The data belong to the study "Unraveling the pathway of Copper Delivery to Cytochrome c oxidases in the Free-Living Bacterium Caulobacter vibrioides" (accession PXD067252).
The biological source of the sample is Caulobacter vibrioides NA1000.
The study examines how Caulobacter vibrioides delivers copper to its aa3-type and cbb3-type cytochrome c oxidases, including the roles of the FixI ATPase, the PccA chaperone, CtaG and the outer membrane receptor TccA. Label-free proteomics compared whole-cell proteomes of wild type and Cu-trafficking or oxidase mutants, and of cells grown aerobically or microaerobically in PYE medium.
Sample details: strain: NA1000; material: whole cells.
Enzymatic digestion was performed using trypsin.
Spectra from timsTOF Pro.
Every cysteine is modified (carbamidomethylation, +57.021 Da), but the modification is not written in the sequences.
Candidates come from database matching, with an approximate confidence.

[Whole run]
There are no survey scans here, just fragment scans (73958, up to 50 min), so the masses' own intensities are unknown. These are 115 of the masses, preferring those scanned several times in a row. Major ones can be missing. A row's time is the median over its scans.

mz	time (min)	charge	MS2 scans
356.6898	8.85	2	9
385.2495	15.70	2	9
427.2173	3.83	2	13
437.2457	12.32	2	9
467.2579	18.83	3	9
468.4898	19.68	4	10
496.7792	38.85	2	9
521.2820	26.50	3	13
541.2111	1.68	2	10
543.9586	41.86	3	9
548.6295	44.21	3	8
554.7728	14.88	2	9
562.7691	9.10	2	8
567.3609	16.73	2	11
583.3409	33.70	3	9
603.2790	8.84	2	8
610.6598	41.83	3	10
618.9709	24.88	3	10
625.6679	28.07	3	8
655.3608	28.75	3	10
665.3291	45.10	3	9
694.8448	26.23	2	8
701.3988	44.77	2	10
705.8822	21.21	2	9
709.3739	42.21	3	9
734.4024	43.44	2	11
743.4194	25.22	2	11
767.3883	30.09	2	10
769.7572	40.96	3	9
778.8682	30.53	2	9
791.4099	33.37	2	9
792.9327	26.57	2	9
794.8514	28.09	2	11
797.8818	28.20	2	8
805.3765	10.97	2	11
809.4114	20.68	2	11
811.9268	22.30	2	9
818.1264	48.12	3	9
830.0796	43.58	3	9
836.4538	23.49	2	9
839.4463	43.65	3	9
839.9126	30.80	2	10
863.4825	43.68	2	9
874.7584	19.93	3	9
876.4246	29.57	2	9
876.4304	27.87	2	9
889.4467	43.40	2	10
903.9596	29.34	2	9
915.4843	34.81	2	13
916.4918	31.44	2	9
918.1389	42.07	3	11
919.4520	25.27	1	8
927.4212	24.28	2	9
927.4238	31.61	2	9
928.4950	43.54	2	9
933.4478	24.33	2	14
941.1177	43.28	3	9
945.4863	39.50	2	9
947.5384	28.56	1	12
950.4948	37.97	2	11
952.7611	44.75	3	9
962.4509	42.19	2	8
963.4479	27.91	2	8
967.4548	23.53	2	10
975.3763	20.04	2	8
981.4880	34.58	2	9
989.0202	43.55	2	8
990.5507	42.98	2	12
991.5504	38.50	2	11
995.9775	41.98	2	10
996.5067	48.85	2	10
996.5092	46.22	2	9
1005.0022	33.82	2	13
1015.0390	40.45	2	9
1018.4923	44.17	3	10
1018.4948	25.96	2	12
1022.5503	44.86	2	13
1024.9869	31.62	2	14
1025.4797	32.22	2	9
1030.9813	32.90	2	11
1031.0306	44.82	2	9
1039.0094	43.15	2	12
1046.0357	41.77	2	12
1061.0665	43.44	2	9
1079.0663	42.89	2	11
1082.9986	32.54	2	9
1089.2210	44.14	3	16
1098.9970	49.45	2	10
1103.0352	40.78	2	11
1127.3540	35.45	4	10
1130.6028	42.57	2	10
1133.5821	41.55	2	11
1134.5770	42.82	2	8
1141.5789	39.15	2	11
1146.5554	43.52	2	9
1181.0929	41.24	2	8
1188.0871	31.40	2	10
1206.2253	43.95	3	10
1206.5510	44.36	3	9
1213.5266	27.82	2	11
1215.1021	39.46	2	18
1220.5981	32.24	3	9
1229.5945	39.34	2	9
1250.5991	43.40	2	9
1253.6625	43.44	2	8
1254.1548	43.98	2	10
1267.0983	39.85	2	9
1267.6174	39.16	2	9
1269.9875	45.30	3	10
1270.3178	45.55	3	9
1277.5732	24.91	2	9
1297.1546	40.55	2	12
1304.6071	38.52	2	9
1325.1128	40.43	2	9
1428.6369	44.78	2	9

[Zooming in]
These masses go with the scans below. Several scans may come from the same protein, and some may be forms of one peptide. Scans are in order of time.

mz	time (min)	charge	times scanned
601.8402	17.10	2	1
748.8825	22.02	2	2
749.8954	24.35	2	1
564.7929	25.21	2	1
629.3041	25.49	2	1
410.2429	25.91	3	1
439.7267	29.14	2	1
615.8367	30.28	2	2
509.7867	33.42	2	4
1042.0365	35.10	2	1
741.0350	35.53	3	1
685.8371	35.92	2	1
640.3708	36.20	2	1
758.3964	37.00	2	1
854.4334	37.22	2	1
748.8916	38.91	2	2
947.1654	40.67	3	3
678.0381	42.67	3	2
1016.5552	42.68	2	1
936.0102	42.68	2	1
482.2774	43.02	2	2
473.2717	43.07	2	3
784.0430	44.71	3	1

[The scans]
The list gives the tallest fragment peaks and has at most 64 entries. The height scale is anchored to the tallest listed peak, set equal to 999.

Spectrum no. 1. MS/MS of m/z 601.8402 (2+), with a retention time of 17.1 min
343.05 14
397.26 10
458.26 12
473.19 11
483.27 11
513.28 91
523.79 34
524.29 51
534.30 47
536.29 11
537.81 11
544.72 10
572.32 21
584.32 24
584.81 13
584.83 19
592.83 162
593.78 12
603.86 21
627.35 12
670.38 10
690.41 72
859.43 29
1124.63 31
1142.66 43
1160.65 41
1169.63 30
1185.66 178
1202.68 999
Proposed peptide: QRLDRPYVR [90%]
Protein: NADH-quinone oxidoreductase (nuoG, A0A0H3C8S6)
Identified fragments: b4 at 513.28 | y4 at 534.30 | y8^2+ at 537.81 | parent-H2O^2+ at 592.83 | y5 at 690.41 | parent at 1202.68

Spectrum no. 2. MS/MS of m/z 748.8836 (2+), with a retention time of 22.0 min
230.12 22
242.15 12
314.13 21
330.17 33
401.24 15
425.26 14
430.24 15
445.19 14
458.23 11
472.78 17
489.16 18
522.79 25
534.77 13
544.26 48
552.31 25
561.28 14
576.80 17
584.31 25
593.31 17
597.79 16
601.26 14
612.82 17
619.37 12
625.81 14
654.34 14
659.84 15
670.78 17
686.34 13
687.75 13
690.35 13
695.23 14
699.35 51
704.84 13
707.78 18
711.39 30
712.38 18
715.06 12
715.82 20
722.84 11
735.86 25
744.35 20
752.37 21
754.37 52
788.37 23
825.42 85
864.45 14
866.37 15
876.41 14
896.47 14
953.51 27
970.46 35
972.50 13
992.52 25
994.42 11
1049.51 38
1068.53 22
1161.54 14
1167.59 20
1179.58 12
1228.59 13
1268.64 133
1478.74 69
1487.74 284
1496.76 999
Proposed peptide: VETVDKN[Deamidated]GTTLYR [70%]; else another sequence or form [30%]
Protein: Cell division protein FtsN (ftsN, B8GX61), if the peptide is right
Identified fragments: b3 at 330.17 | y9^2+ at 534.77 | b5 at 544.26 | y4 at 552.31 | y10^2+ at 584.31 | y11-H2O^2+ at 625.81 | b6-H2O at 654.34 | y12-H2O^2+ at 690.35 | y12^2+ at 699.35 | y7 at 825.42 | y8 at 953.51 | y9 at 1068.53 | y10 at 1167.59 | y11 at 1268.64 | parent at 1496.76

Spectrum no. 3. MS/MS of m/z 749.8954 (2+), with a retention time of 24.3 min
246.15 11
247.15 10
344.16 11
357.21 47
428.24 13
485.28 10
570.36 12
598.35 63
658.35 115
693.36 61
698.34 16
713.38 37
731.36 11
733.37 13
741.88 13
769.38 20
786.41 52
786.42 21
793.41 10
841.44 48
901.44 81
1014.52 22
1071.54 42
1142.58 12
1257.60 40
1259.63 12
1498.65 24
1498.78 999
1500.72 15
Proposed peptide: LKDAGIDQPSIDAR [99%]
Protein: Release factor glutamine methyltransferase (prmC, Q9A9T7)
Identified fragments: y2 at 246.15 | b3 at 357.21 | b4 at 428.24 | b5 at 485.28 | a6 at 570.36 | b6 at 598.35 | y6 at 658.35 | y13^2+ at 693.36 | b7 at 713.38 | y7-NH3 at 769.38 | y7 at 786.41 | b8 at 841.44 | y8 at 901.44 | y9 at 1014.52 | y10 at 1071.54 | y11 at 1142.58 | y12 at 1257.60 | parent at 1498.78

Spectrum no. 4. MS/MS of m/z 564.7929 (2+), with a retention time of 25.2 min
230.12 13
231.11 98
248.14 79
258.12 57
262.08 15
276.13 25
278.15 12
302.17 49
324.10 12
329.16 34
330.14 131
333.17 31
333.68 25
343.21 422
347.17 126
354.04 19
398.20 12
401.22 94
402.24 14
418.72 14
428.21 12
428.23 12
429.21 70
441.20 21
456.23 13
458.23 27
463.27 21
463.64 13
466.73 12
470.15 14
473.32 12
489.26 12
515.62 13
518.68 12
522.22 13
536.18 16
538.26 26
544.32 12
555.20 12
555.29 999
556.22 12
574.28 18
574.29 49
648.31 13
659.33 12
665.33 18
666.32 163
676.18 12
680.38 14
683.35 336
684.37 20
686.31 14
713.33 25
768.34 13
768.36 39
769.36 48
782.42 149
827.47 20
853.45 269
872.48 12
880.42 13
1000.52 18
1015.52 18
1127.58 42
Proposed peptide: QFAVQPDPAR [99%]
Protein: AcrB-family cation/multidrug efflux pump (CCNA_02809, A0A0H3CBK5)
Identified fragments: a2 at 248.14 | b2-H2O at 258.12 | b2 at 276.13 | y5^2+ at 278.15 | b3-H2O at 329.16 | b3-NH3 at 330.14 | y6-H2O^2+ at 333.17 | y3 at 343.21 | b3 at 347.17 | y8-NH3^2+ at 418.72 | b4-H2O at 428.23 | b4-NH3 at 429.21 | y4-NH3 at 441.20 | y4 at 458.23 | y5-NH3 at 538.26 | y5 at 555.29 | b5 at 574.29 | y6-H2O at 665.33 | y6-NH3 at 666.32 | y6 at 683.35 | b7-H2O at 768.36 | b7-NH3 at 769.36 | y7 at 782.42 | y8 at 853.45 | y9 at 1000.52

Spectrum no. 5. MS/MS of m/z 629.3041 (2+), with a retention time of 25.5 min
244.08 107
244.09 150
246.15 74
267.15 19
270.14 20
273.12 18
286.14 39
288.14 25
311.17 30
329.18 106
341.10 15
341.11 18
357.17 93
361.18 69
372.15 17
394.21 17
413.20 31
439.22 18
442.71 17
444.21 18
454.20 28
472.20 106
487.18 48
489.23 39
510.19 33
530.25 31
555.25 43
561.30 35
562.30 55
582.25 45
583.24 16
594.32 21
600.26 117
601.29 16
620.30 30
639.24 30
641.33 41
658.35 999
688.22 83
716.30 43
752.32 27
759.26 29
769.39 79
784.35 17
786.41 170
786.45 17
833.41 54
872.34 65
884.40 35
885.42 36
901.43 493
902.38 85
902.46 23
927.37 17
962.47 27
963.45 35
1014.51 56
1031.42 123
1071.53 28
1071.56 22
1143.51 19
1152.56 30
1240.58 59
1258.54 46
Relative to scan 3, this peptide measures about 241.18 Da lighter. Shared peaks include that scan's y2, y6, y7, y8, y9 and y10. Shifted by that mass: scan 3's b5 to 244.09 (b3 here), b6 to 357.17 (b4 here), b7 to 472.20 (b5 here), b8 to 600.26 (b6 here).
Proposed peptide: DAGIDQPSIDAR [99%]
Protein: Release factor glutamine methyltransferase (prmC, Q9A9T7)
Identified fragments: b3 at 244.09 | y2 at 246.15 | internal GID at 286.14 | a4 at 329.18 | b4 at 357.17 | y3 at 361.18 | internal PSID at 413.20 | y8-NH3^2+ at 442.71 | b5-H2O at 454.20 | b5 at 472.20 | y5 at 561.30 | b6-H2O at 582.25 | b6-NH3 at 583.24 | b6 at 600.26 | parent-H2O^2+ at 620.30 | y6-NH3 at 641.33 | y6 at 658.35 | y7-NH3 at 769.39 | b8 at 784.35 | y7 at 786.41 | y8-NH3 at 884.40 | y8 at 901.43 | y9 at 1014.51 | y10 at 1071.53

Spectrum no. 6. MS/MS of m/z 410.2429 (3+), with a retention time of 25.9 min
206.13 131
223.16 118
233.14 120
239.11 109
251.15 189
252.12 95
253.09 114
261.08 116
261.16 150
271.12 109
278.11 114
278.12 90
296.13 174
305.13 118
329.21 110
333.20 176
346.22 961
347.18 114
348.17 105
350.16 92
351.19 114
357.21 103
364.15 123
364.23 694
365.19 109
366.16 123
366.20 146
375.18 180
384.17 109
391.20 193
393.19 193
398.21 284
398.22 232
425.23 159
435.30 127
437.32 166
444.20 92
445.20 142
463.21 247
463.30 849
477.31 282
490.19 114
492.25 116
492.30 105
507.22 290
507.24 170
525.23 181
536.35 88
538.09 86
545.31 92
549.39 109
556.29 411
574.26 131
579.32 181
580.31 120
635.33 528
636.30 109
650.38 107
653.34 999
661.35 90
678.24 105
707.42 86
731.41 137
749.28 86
Proposed peptide: HLLVLPGTHNK [99%]
Protein: 2-dehydro-3-deoxygalactonokinase (CCNA_00826, A0A0H3C6M3)
Identified fragments: a2 at 223.16 | b2-H2O at 233.14 | internal TH at 239.11 | b2 at 251.15 | y2 at 261.16 | internal GTH-H2O at 278.12 | internal GTH at 296.13 | b3-H2O at 346.22 | b3 at 364.23 | y3 at 398.21 | b4 at 463.30 | y5 at 556.29 | y6-H2O at 635.33 | y6-NH3 at 636.30 | y6 at 653.34

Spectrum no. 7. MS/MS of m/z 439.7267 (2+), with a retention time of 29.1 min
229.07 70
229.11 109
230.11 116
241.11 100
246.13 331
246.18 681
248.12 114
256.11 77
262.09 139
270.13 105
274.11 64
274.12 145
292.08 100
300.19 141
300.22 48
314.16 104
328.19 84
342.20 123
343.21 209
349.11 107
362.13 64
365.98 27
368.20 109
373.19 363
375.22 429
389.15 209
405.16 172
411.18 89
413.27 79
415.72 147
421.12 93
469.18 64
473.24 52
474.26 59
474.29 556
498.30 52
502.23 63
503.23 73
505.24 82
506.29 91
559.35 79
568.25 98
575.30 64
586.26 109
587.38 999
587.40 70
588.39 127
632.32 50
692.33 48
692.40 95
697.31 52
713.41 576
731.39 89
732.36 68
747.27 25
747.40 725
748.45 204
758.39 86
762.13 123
Proposed peptide: MCLVEVK [95%]
Protein: NADH-quinone oxidoreductase (nuoG, A0A0H3C8S6)
Identified fragments: y2 at 246.18 | b2 at 292.08 | internal LVE at 342.20 | internal CLV at 373.19 | y3 at 375.22 | b3 at 405.16 | y4 at 474.29 | y5 at 587.38 | y6 at 747.40

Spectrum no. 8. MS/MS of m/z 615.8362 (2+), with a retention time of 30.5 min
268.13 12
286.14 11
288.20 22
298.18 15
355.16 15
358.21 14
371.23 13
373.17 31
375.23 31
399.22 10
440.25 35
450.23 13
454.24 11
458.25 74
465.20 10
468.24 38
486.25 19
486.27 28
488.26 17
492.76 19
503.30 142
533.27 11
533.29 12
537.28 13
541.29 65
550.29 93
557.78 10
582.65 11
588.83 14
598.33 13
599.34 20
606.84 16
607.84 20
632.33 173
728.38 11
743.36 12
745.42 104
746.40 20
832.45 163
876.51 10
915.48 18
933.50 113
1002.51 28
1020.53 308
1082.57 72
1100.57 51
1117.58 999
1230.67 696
Proposed peptide: IPSTSLEQSLR [99%]
Protein: AcrB-family cation/multidrug efflux pump (CCNA_02809, A0A0H3CBK5)
Identified fragments: y2 at 288.20 | b3 at 298.18 | y3-NH3 at 358.21 | a4 at 371.23 | internal PSTS at 373.17 | y3 at 375.23 | b4 at 399.22 | y8-H2O^2+ at 458.25 | b5-H2O at 468.24 | b5 at 486.25 | y4-NH3 at 486.27 | y4 at 503.30 | y10-H2O^2+ at 550.29 | b6 at 599.34 | parent-H2O^2+ at 606.84 | y5 at 632.33 | b7 at 728.38 | y6 at 745.42 | y7 at 832.45 | y8-H2O at 915.48 | y8 at 933.50 | y9-H2O at 1002.51 | y9 at 1020.53 | y10-NH3 at 1100.57 | y10 at 1117.58 | parent at 1230.67

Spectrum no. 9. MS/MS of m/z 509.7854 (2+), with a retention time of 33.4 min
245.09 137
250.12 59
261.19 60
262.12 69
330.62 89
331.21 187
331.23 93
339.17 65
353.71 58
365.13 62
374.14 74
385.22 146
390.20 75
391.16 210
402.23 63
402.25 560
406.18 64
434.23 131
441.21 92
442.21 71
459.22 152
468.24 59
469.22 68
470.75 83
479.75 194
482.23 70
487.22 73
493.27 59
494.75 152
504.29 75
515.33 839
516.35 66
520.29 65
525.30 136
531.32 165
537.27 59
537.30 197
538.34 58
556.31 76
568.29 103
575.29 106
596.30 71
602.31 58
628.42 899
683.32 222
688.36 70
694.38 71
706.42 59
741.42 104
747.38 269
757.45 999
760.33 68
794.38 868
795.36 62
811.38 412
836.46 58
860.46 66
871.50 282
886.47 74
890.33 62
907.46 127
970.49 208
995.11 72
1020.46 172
Proposed peptide: FNELIAGVR [99%]
Protein: AcrB-family cation/multidrug efflux pump (CCNA_02809, A0A0H3CBK5)
Identified fragments: b2-NH3 at 245.09 | b2 at 262.12 | y3 at 331.21 | b3-NH3 at 374.14 | y4-NH3 at 385.22 | b3 at 391.16 | y4 at 402.25 | b4-NH3 at 487.22 | y5 at 515.33 | y6 at 628.42 | b6 at 688.36 | y7 at 757.45 | y8 at 871.50

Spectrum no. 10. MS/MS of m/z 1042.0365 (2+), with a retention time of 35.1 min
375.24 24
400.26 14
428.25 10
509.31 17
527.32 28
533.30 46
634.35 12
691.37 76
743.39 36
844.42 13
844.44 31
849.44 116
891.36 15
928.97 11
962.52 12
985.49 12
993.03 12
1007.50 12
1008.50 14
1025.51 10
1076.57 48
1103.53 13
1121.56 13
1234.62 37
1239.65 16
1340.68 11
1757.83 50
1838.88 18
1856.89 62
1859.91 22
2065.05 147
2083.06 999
Proposed peptide: LLVGGSSETYNLGTGTGTTVR [99%]
Protein: UDP-glucose 4-epimerase (CCNA_00090, A0A0H3C4G6)
Identified fragments: y3 at 375.24 | b6-H2O at 509.31 | b6 at 527.32 | y5 at 533.30 | y6 at 634.35 | y7 at 691.37 | b8 at 743.39 | b9 at 844.44 | y9 at 849.44 | y19^2+ at 928.97 | y10 at 962.52 | y20^2+ at 985.49 | b10 at 1007.50 | b10 isotope at 1008.50 | y11 at 1076.57 | b11-H2O at 1103.53 | b11 at 1121.56 | b12 at 1234.62 | y12 at 1239.65 | y13 at 1340.68 | y18 at 1757.83 | y19-H2O at 1838.88 | y19 at 1856.89 | parent at 2083.06

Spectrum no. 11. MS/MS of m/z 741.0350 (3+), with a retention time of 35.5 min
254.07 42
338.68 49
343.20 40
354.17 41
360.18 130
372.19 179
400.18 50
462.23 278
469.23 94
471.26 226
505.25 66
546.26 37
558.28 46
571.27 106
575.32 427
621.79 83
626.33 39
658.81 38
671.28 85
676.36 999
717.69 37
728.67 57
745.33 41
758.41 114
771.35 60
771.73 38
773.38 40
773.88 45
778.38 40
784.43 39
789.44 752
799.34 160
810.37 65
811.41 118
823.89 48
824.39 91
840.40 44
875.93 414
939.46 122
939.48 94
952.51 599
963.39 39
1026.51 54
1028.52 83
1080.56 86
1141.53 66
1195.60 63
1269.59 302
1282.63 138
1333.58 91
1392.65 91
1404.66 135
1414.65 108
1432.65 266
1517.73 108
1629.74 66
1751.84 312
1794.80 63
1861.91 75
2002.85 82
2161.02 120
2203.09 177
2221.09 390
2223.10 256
Proposed peptide: VKDGAPGWQSDGAYLTITGER [99%]
Protein: AcrB-family cation/multidrug efflux pump (CCNA_02809, A0A0H3CBK5)
Identified fragments: y6^2+ at 338.68 | b3 at 343.20 | internal KDGA at 372.19 | y4 at 462.23 | b5 at 471.26 | b11^2+ at 571.27 | y5 at 575.32 | internal PGWQSD at 671.28 | y6 at 676.36 | b15^2+ at 773.38 | b15^2+ isotope at 773.88 | y7 at 789.44 | b8 at 811.41 | b16^2+ at 823.89 | b16^2+ isotope at 824.39 | y16^2+ at 875.93 | b9 at 939.46 | y8 at 952.51 | b10 at 1026.51 | y10 at 1080.56 | b11 at 1141.53 | y11 at 1195.60 | b13 at 1269.59 | y12 at 1282.63 | y13-H2O at 1392.65 | a14 at 1404.66 | b14-H2O at 1414.65 | b14 at 1432.65 | b16-NH3 at 1629.74 | parent at 2221.09

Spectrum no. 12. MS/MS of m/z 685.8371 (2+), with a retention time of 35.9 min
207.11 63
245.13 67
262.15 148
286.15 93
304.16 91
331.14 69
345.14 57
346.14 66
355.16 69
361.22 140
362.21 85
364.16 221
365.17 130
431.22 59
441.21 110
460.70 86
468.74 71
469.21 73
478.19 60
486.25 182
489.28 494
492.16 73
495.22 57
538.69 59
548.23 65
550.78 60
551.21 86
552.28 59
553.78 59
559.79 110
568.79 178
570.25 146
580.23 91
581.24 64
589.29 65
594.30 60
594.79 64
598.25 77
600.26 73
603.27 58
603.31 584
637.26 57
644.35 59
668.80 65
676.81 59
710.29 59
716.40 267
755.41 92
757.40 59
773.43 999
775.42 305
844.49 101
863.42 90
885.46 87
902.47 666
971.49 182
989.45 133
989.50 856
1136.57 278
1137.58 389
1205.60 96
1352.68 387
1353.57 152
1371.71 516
Proposed peptide: FSFSEGLNQVSR [99%]
Protein: AcrB-family cation/multidrug efflux pump (CCNA_02809, A0A0H3CBK5)
Identified fragments: a2 at 207.11 | y2-NH3 at 245.13 | y2 at 262.15 | y3 at 361.22 | b3-H2O at 364.16 | a4 at 441.21 | b4 at 469.21 | y9-H2O^2+ at 486.25 | y4 at 489.28 | y10-H2O^2+ at 559.79 | y10^2+ at 568.79 | b5 at 598.25 | y5 at 603.31 | b6-H2O at 637.26 | y6 at 716.40 | y7-H2O at 755.41 | y7 at 773.43 | y8-NH3 at 885.46 | y8 at 902.47 | y9-H2O at 971.49 | y9 at 989.50 | y10 at 1136.57 | y10 isotope at 1137.58 | y11-H2O at 1205.60

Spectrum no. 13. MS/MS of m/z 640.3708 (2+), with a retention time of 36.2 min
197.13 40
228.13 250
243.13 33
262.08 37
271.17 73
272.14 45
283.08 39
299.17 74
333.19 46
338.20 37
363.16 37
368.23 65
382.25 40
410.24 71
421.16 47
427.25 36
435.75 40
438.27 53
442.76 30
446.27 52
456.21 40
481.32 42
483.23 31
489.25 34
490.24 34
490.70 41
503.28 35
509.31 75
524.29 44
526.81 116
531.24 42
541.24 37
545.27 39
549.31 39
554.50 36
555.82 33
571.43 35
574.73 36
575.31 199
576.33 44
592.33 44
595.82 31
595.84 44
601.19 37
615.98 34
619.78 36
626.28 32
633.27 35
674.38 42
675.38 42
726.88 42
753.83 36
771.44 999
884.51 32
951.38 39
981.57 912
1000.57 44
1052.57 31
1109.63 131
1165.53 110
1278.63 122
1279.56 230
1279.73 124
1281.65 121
Proposed peptide: VAGAPLPVEIASR [99%]
Protein: UDP-glucose 4-epimerase (CCNA_00090, A0A0H3C4G6)
Identified fragments: internal PV at 197.13 | b3 at 228.13 | internal EI at 243.13 | a4 at 271.17 | b4 at 299.17 | y3 at 333.19 | y8^2+ at 442.76 | y4 at 446.27 | b6 at 509.31 | y10^2+ at 526.81 | y5 at 575.31 | y6 at 674.38 | y7 at 771.44 | y8 at 884.51 | y9 at 981.57 | b11-H2O at 1000.57 | y11 at 1109.63 | parent at 1279.73

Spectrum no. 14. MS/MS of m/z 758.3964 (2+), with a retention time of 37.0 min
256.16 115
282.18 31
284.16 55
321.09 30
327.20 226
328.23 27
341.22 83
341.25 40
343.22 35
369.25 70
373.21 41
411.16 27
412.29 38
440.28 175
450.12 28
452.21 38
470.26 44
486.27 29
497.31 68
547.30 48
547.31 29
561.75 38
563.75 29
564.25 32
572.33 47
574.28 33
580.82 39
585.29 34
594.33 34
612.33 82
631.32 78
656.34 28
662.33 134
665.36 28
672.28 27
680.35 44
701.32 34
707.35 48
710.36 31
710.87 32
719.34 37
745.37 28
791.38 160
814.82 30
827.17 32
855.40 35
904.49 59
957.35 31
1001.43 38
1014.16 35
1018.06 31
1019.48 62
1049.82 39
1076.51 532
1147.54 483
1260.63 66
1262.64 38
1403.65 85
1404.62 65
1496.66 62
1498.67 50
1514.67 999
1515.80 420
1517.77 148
Proposed peptide: VGVIAGDLQ[Deamidated]DAESLK [99%]
Protein: NADH-quinone oxidoreductase (nuoG, A0A0H3C8S6)
Identified fragments: b3 at 256.16 | internal GVIA at 341.22 | a4 at 341.25 | b4 at 369.25 | b5 at 440.28 | b6 at 497.31 | y5 at 547.31 | y11^2+ at 574.28 | b7-H2O at 594.33 | b7 at 612.33 | y6 at 662.33 | y13^2+ at 680.35 | y7 at 791.38 | y9 at 1019.48 | y10 at 1076.51 | y11 at 1147.54 | y12 at 1260.63

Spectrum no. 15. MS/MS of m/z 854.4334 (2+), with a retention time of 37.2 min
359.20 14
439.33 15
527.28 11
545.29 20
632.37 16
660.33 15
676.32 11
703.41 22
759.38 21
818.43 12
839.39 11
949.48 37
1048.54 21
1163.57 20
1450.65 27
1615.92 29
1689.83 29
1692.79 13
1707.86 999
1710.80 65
Proposed peptide: KTESVDVMDALGSSIR [90%]
Protein: NADH-quinone oxidoreductase (nuoG, A0A0H3C8S6)
Identified fragments: b5-H2O at 527.28 | b5 at 545.29 | y6 at 632.37 | y7 at 703.41 | b7 at 759.38 | y8 at 818.43 | y9 at 949.48 | y10 at 1048.54 | y11 at 1163.57 | parent at 1707.86

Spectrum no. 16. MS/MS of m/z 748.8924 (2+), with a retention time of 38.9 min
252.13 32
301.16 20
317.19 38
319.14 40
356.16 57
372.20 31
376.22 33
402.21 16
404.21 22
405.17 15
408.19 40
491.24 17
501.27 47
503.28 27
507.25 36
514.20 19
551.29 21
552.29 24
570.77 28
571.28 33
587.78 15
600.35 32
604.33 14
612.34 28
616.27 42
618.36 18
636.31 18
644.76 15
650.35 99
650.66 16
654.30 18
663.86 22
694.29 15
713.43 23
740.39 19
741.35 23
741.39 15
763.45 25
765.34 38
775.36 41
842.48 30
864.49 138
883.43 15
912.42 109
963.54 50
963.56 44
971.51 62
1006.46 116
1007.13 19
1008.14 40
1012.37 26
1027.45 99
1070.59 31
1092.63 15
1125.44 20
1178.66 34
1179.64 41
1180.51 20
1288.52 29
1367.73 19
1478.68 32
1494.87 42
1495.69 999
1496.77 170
Proposed peptide: NGFSQVTIVFQEK [90%]
Protein: AcrB-family cation/multidrug efflux pump (CCNA_02809, A0A0H3CBK5)
Identified fragments: b3 at 319.14 | y3 at 404.21 | y4 at 551.29 | b6-NH3 at 616.27 | y5 at 650.35 | y6 at 763.45 | y7 at 864.49 | y8 at 963.56 | y10 at 1178.66

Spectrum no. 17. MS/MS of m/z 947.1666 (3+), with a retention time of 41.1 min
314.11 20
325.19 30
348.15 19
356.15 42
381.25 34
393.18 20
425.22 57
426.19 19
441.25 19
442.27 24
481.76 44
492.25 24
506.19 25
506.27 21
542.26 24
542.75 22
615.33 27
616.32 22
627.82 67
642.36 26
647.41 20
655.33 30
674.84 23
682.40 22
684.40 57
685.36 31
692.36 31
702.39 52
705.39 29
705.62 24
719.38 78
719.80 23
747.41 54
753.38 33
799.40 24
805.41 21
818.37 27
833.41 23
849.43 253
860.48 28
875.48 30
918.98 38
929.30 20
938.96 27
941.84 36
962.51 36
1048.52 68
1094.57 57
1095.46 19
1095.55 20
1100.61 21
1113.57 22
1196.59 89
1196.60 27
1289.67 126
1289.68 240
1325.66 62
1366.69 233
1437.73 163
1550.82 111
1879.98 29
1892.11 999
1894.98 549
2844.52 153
Proposed peptide: LPEATRNDLDAIGALPVMLPHGASAGPR [90%]
Protein: AcrB-family cation/multidrug efflux pump (CCNA_02809, A0A0H3CBK5)
Identified fragments: y9^2+ at 425.22 | internal LPVM at 441.25 | y10^2+ at 481.76 | y7 at 615.33 | b12^2+ at 655.33 | b13-H2O^2+ at 674.84 | b14^2+ at 719.38 | y9 at 849.43 | y10 at 962.51 | b11 at 1196.59 | y13 at 1289.68 | b13 at 1366.69 | b14 at 1437.73 | b15 at 1550.82

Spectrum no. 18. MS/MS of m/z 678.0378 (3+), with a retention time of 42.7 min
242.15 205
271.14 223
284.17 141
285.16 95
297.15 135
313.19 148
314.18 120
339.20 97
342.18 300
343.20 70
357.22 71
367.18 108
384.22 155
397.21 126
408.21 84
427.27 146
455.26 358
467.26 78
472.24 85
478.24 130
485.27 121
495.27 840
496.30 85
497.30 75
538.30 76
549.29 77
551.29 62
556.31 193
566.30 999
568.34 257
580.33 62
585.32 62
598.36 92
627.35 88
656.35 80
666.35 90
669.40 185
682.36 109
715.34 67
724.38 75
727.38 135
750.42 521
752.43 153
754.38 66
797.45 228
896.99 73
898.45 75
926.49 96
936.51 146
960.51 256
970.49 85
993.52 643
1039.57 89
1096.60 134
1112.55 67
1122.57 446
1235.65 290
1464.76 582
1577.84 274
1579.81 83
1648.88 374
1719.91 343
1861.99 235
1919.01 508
Proposed peptide: IGAAAAITQLEGWAIAPNHK [99%]
Protein: Putative pterin-4-alpha-carbinolamine dehydratase (CCNA_00245, B8GYB5)
Identified fragments: b3 at 242.15 | internal GAAA at 271.14 | y2 at 284.17 | internal AAAA at 285.16 | b4 at 313.19 | internal ITQ at 343.20 | internal AAIT at 357.22 | b5 at 384.22 | a6 at 427.27 | b6 at 455.26 | internal TQLE at 472.24 | y4-NH3 at 478.24 | y4 at 495.27 | y5 at 566.30 | b7 at 568.34 | b8 at 669.40 | y12^2+ at 682.36 | y13-NH3^2+ at 724.38 | y7 at 750.42 | b9 at 797.45 | y8 at 936.51 | y9 at 993.52 | b11 at 1039.57 | b12 at 1096.60 | y10 at 1122.57 | y11 at 1235.65 | y13 at 1464.76 | y14 at 1577.84 | y15 at 1648.88 | y16 at 1719.91 | y18 at 1861.99 | y19 at 1919.01

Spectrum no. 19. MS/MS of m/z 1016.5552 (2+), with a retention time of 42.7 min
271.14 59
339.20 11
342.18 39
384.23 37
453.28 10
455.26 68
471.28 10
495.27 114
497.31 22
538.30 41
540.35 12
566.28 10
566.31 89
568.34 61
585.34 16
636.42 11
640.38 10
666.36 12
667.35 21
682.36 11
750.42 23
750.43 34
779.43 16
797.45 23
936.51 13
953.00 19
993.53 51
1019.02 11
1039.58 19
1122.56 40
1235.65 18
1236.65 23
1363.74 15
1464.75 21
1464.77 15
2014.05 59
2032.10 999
The same neutral mass as scan 18, in a different charge state and at about the same time. Shared peaks include scan 18's y5, y7, y8, y9, y10, y11, y12^2+ and y13.
Proposed peptide: IGAAAAITQLEGWAIAPNHK [99%]
Protein: Putative pterin-4-alpha-carbinolamine dehydratase (CCNA_00245, B8GYB5)
Identified fragments: internal GAAA at 271.14 | b5 at 384.23 | b6 at 455.26 | y4 at 495.27 | a7 at 540.35 | y5 at 566.31 | b7 at 568.34 | y12^2+ at 682.36 | y7 at 750.42 | b9-H2O at 779.43 | b9 at 797.45 | y8 at 936.51 | y9 at 993.53 | b11 at 1039.58 | y10 at 1122.56 | y11 at 1235.65 | y11 isotope at 1236.65 | y12 at 1363.74 | y13 at 1464.75 | parent at 2032.10

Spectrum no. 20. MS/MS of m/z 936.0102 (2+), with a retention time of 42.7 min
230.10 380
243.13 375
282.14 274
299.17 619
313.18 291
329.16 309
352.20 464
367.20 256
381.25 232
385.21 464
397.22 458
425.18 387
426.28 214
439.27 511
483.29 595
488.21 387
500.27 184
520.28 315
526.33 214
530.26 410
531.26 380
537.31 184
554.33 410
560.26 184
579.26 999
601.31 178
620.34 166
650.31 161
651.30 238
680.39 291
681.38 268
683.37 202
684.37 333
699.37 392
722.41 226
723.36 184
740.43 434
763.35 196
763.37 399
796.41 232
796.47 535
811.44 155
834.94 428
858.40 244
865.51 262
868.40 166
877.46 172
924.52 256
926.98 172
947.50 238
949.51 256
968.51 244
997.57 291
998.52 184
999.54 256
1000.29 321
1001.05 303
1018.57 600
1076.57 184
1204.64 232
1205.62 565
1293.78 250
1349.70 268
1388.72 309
Proposed peptide: LAQGLALEQAIIAGAM[Oxidation]ER [90%]
Protein: AcrB-family cation/multidrug efflux pump (CCNA_02809, A0A0H3CBK5)
Identified fragments: internal QGL at 299.17 | b3 at 313.18 | b4-H2O at 352.20 | b5 at 483.29 | a6 at 526.33 | b6-NH3 at 537.31 | b6 at 554.33 | y5 at 579.26 | y7 at 763.37 | b8 at 796.47 | y16-H2O^2+ at 834.94 | b9 at 924.52 | parent-H2O^2+ at 926.98 | y9 at 947.50 | y13 at 1388.72

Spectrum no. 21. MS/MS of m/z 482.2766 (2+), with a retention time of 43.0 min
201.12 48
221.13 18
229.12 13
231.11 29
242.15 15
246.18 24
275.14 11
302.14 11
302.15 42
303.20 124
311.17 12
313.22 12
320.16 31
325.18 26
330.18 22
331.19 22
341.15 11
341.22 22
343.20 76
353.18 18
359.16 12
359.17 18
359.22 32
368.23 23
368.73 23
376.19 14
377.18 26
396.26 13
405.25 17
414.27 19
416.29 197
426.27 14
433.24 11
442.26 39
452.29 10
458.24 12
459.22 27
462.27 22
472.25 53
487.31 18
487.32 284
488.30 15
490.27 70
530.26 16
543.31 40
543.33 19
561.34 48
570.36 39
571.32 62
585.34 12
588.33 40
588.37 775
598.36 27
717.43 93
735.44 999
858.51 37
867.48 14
Proposed peptide: DLFTALGVK [99%]
Protein: NADH-quinone oxidoreductase (nuoG, A0A0H3C8S6)
Identified fragments: a2 at 201.12 | b2 at 229.12 | internal ALG at 242.15 | y2 at 246.18 | internal FTA-H2O at 302.15 | y3 at 303.20 | internal FTA at 320.16 | internal ALGV at 341.22 | internal TALG at 343.20 | y7-H2O^2+ at 359.22 | y7^2+ at 368.23 | b3 at 376.19 | y4 at 416.29 | b4-H2O at 459.22 | y5 at 487.32 | b5-H2O at 530.26 | y6-H2O at 570.36 | y6 at 588.37 | y7-H2O at 717.43 | y7 at 735.44

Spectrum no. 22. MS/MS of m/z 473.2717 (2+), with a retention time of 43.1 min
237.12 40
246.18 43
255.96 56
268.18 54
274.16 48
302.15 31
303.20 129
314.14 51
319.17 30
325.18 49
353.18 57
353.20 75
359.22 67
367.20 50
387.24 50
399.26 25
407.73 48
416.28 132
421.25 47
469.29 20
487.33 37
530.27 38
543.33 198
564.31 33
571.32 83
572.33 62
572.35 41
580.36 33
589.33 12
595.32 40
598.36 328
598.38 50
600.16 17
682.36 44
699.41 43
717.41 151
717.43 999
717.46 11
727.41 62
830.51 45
Compared with scan 21, the neutral mass is about 18.01 Da lighter. The peaks in common include scan 21's y2, y3, y4 and y5. Moved by the same mass, divided by the ion's charge: that scan's y7 to 717.43, y7^2+ to 359.22.
Proposed peptide: DLFT[Dehydrated]ALGVK [90%]
Protein: NADH-quinone oxidoreductase (nuoG, A0A0H3C8S6)
Identified fragments: y2 at 246.18 | y3 at 303.20 | y7^2+ at 359.22 | y4-NH3 at 399.26 | y4 at 416.28 | y5 at 487.33 | b5 at 530.27 | b7-H2O at 682.36 | y7-H2O at 699.41 | y7 at 717.43 | y8 at 830.51

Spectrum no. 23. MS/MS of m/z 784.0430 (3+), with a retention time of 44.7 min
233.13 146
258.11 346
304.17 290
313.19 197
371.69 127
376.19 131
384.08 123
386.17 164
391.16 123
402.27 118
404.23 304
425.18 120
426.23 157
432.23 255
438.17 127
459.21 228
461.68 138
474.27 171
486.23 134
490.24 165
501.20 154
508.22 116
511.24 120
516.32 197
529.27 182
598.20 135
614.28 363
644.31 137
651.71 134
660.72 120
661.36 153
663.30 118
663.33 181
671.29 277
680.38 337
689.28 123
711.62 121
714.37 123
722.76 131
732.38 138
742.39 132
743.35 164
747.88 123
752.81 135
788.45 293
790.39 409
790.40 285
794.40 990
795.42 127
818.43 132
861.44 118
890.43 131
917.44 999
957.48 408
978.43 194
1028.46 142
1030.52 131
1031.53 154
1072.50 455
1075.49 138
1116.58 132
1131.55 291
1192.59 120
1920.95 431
Proposed peptide: FGVIGEQADLTFDYDYLGAGAK [90%]
Protein: NADH-quinone oxidoreductase (nuoG, A0A0H3C8S6)
Identified fragments: b3 at 304.17 | b5 at 474.27 | y6 at 516.32 | y8 at 794.40 | b9 at 917.44 | y9 at 957.48 | b10 at 1030.52 | b10 isotope at 1031.53 | y10 at 1072.50 | b11 at 1131.55

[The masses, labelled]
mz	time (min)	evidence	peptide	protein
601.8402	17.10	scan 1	QRLDRPYVR	nuoG
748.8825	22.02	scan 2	VETVDKN[Deamidated]GTTLYR (uncertain)	ftsN, if the peptide is right
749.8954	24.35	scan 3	LKDAGIDQPSIDAR	prmC
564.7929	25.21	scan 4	QFAVQPDPAR	AcrB-family cation/multidrug efflux pump (A0A0H3CBK5)
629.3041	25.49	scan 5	DAGIDQPSIDAR	prmC
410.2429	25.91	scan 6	HLLVLPGTHNK	2-dehydro-3-deoxygalactonokinase (A0A0H3C6M3)
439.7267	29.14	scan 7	MCLVEVK	nuoG
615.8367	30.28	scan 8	IPSTSLEQSLR	AcrB-family cation/multidrug efflux pump (A0A0H3CBK5)
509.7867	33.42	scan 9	FNELIAGVR	AcrB-family cation/multidrug efflux pump (A0A0H3CBK5)
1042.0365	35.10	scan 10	LLVGGSSETYNLGTGTGTTVR	UDP-glucose 4-epimerase (A0A0H3C4G6)
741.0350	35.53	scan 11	VKDGAPGWQSDGAYLTITGER	AcrB-family cation/multidrug efflux pump (A0A0H3CBK5)
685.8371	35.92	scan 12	FSFSEGLNQVSR	AcrB-family cation/multidrug efflux pump (A0A0H3CBK5)
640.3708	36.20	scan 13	VAGAPLPVEIASR	UDP-glucose 4-epimerase (A0A0H3C4G6)
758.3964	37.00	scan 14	VGVIAGDLQ[Deamidated]DAESLK	nuoG
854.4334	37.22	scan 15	KTESVDVMDALGSSIR	nuoG
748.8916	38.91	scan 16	NGFSQVTIVFQEK	AcrB-family cation/multidrug efflux pump (A0A0H3CBK5)
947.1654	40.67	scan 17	LPEATRNDLDAIGALPVMLPHGASAGPR	AcrB-family cation/multidrug efflux pump (A0A0H3CBK5)
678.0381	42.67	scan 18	IGAAAAITQLEGWAIAPNHK	CCNA_00245
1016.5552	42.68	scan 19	IGAAAAITQLEGWAIAPNHK	CCNA_00245
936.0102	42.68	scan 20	LAQGLALEQAIIAGAM[Oxidation]ER	AcrB-family cation/multidrug efflux pump (A0A0H3CBK5)
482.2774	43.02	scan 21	DLFTALGVK	nuoG
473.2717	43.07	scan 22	DLFT[Dehydrated]ALGVK	nuoG
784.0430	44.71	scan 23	FGVIGEQADLTFDYDYLGAGAK	nuoG

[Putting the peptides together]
- Scans 1, 7, 14, 15, 21, 22 and 23: 6 peptides of NADH-quinone oxidoreductase (nuoG, A0A0H3C8S6). These scans cover residues 47-53, 218-233, 271-279, 308-322, 326-334 and 397-418 of its 686 residues.
- Scans 3 and 5: 2 peptides of Release factor glutamine methyltransferase (prmC, Q9A9T7). These scans cover residues 16-29 of its 289 residues.
- Scans 4, 8, 9, 11, 12, 16, 17 and 20: 8 peptides of AcrB-family cation/multidrug efflux pump (CCNA_02809, A0A0H3CBK5). These scans cover residues 88-100, 156-176, 217-226, 602-612, 697-705, 799-826, 837-848 and 985-1002 of its 1080 residues.
- Scans 10 and 13: 2 peptides of UDP-glucose 4-epimerase (CCNA_00090, A0A0H3C4G6). These scans cover residues 240-260 and 269-281 of its 327 residues.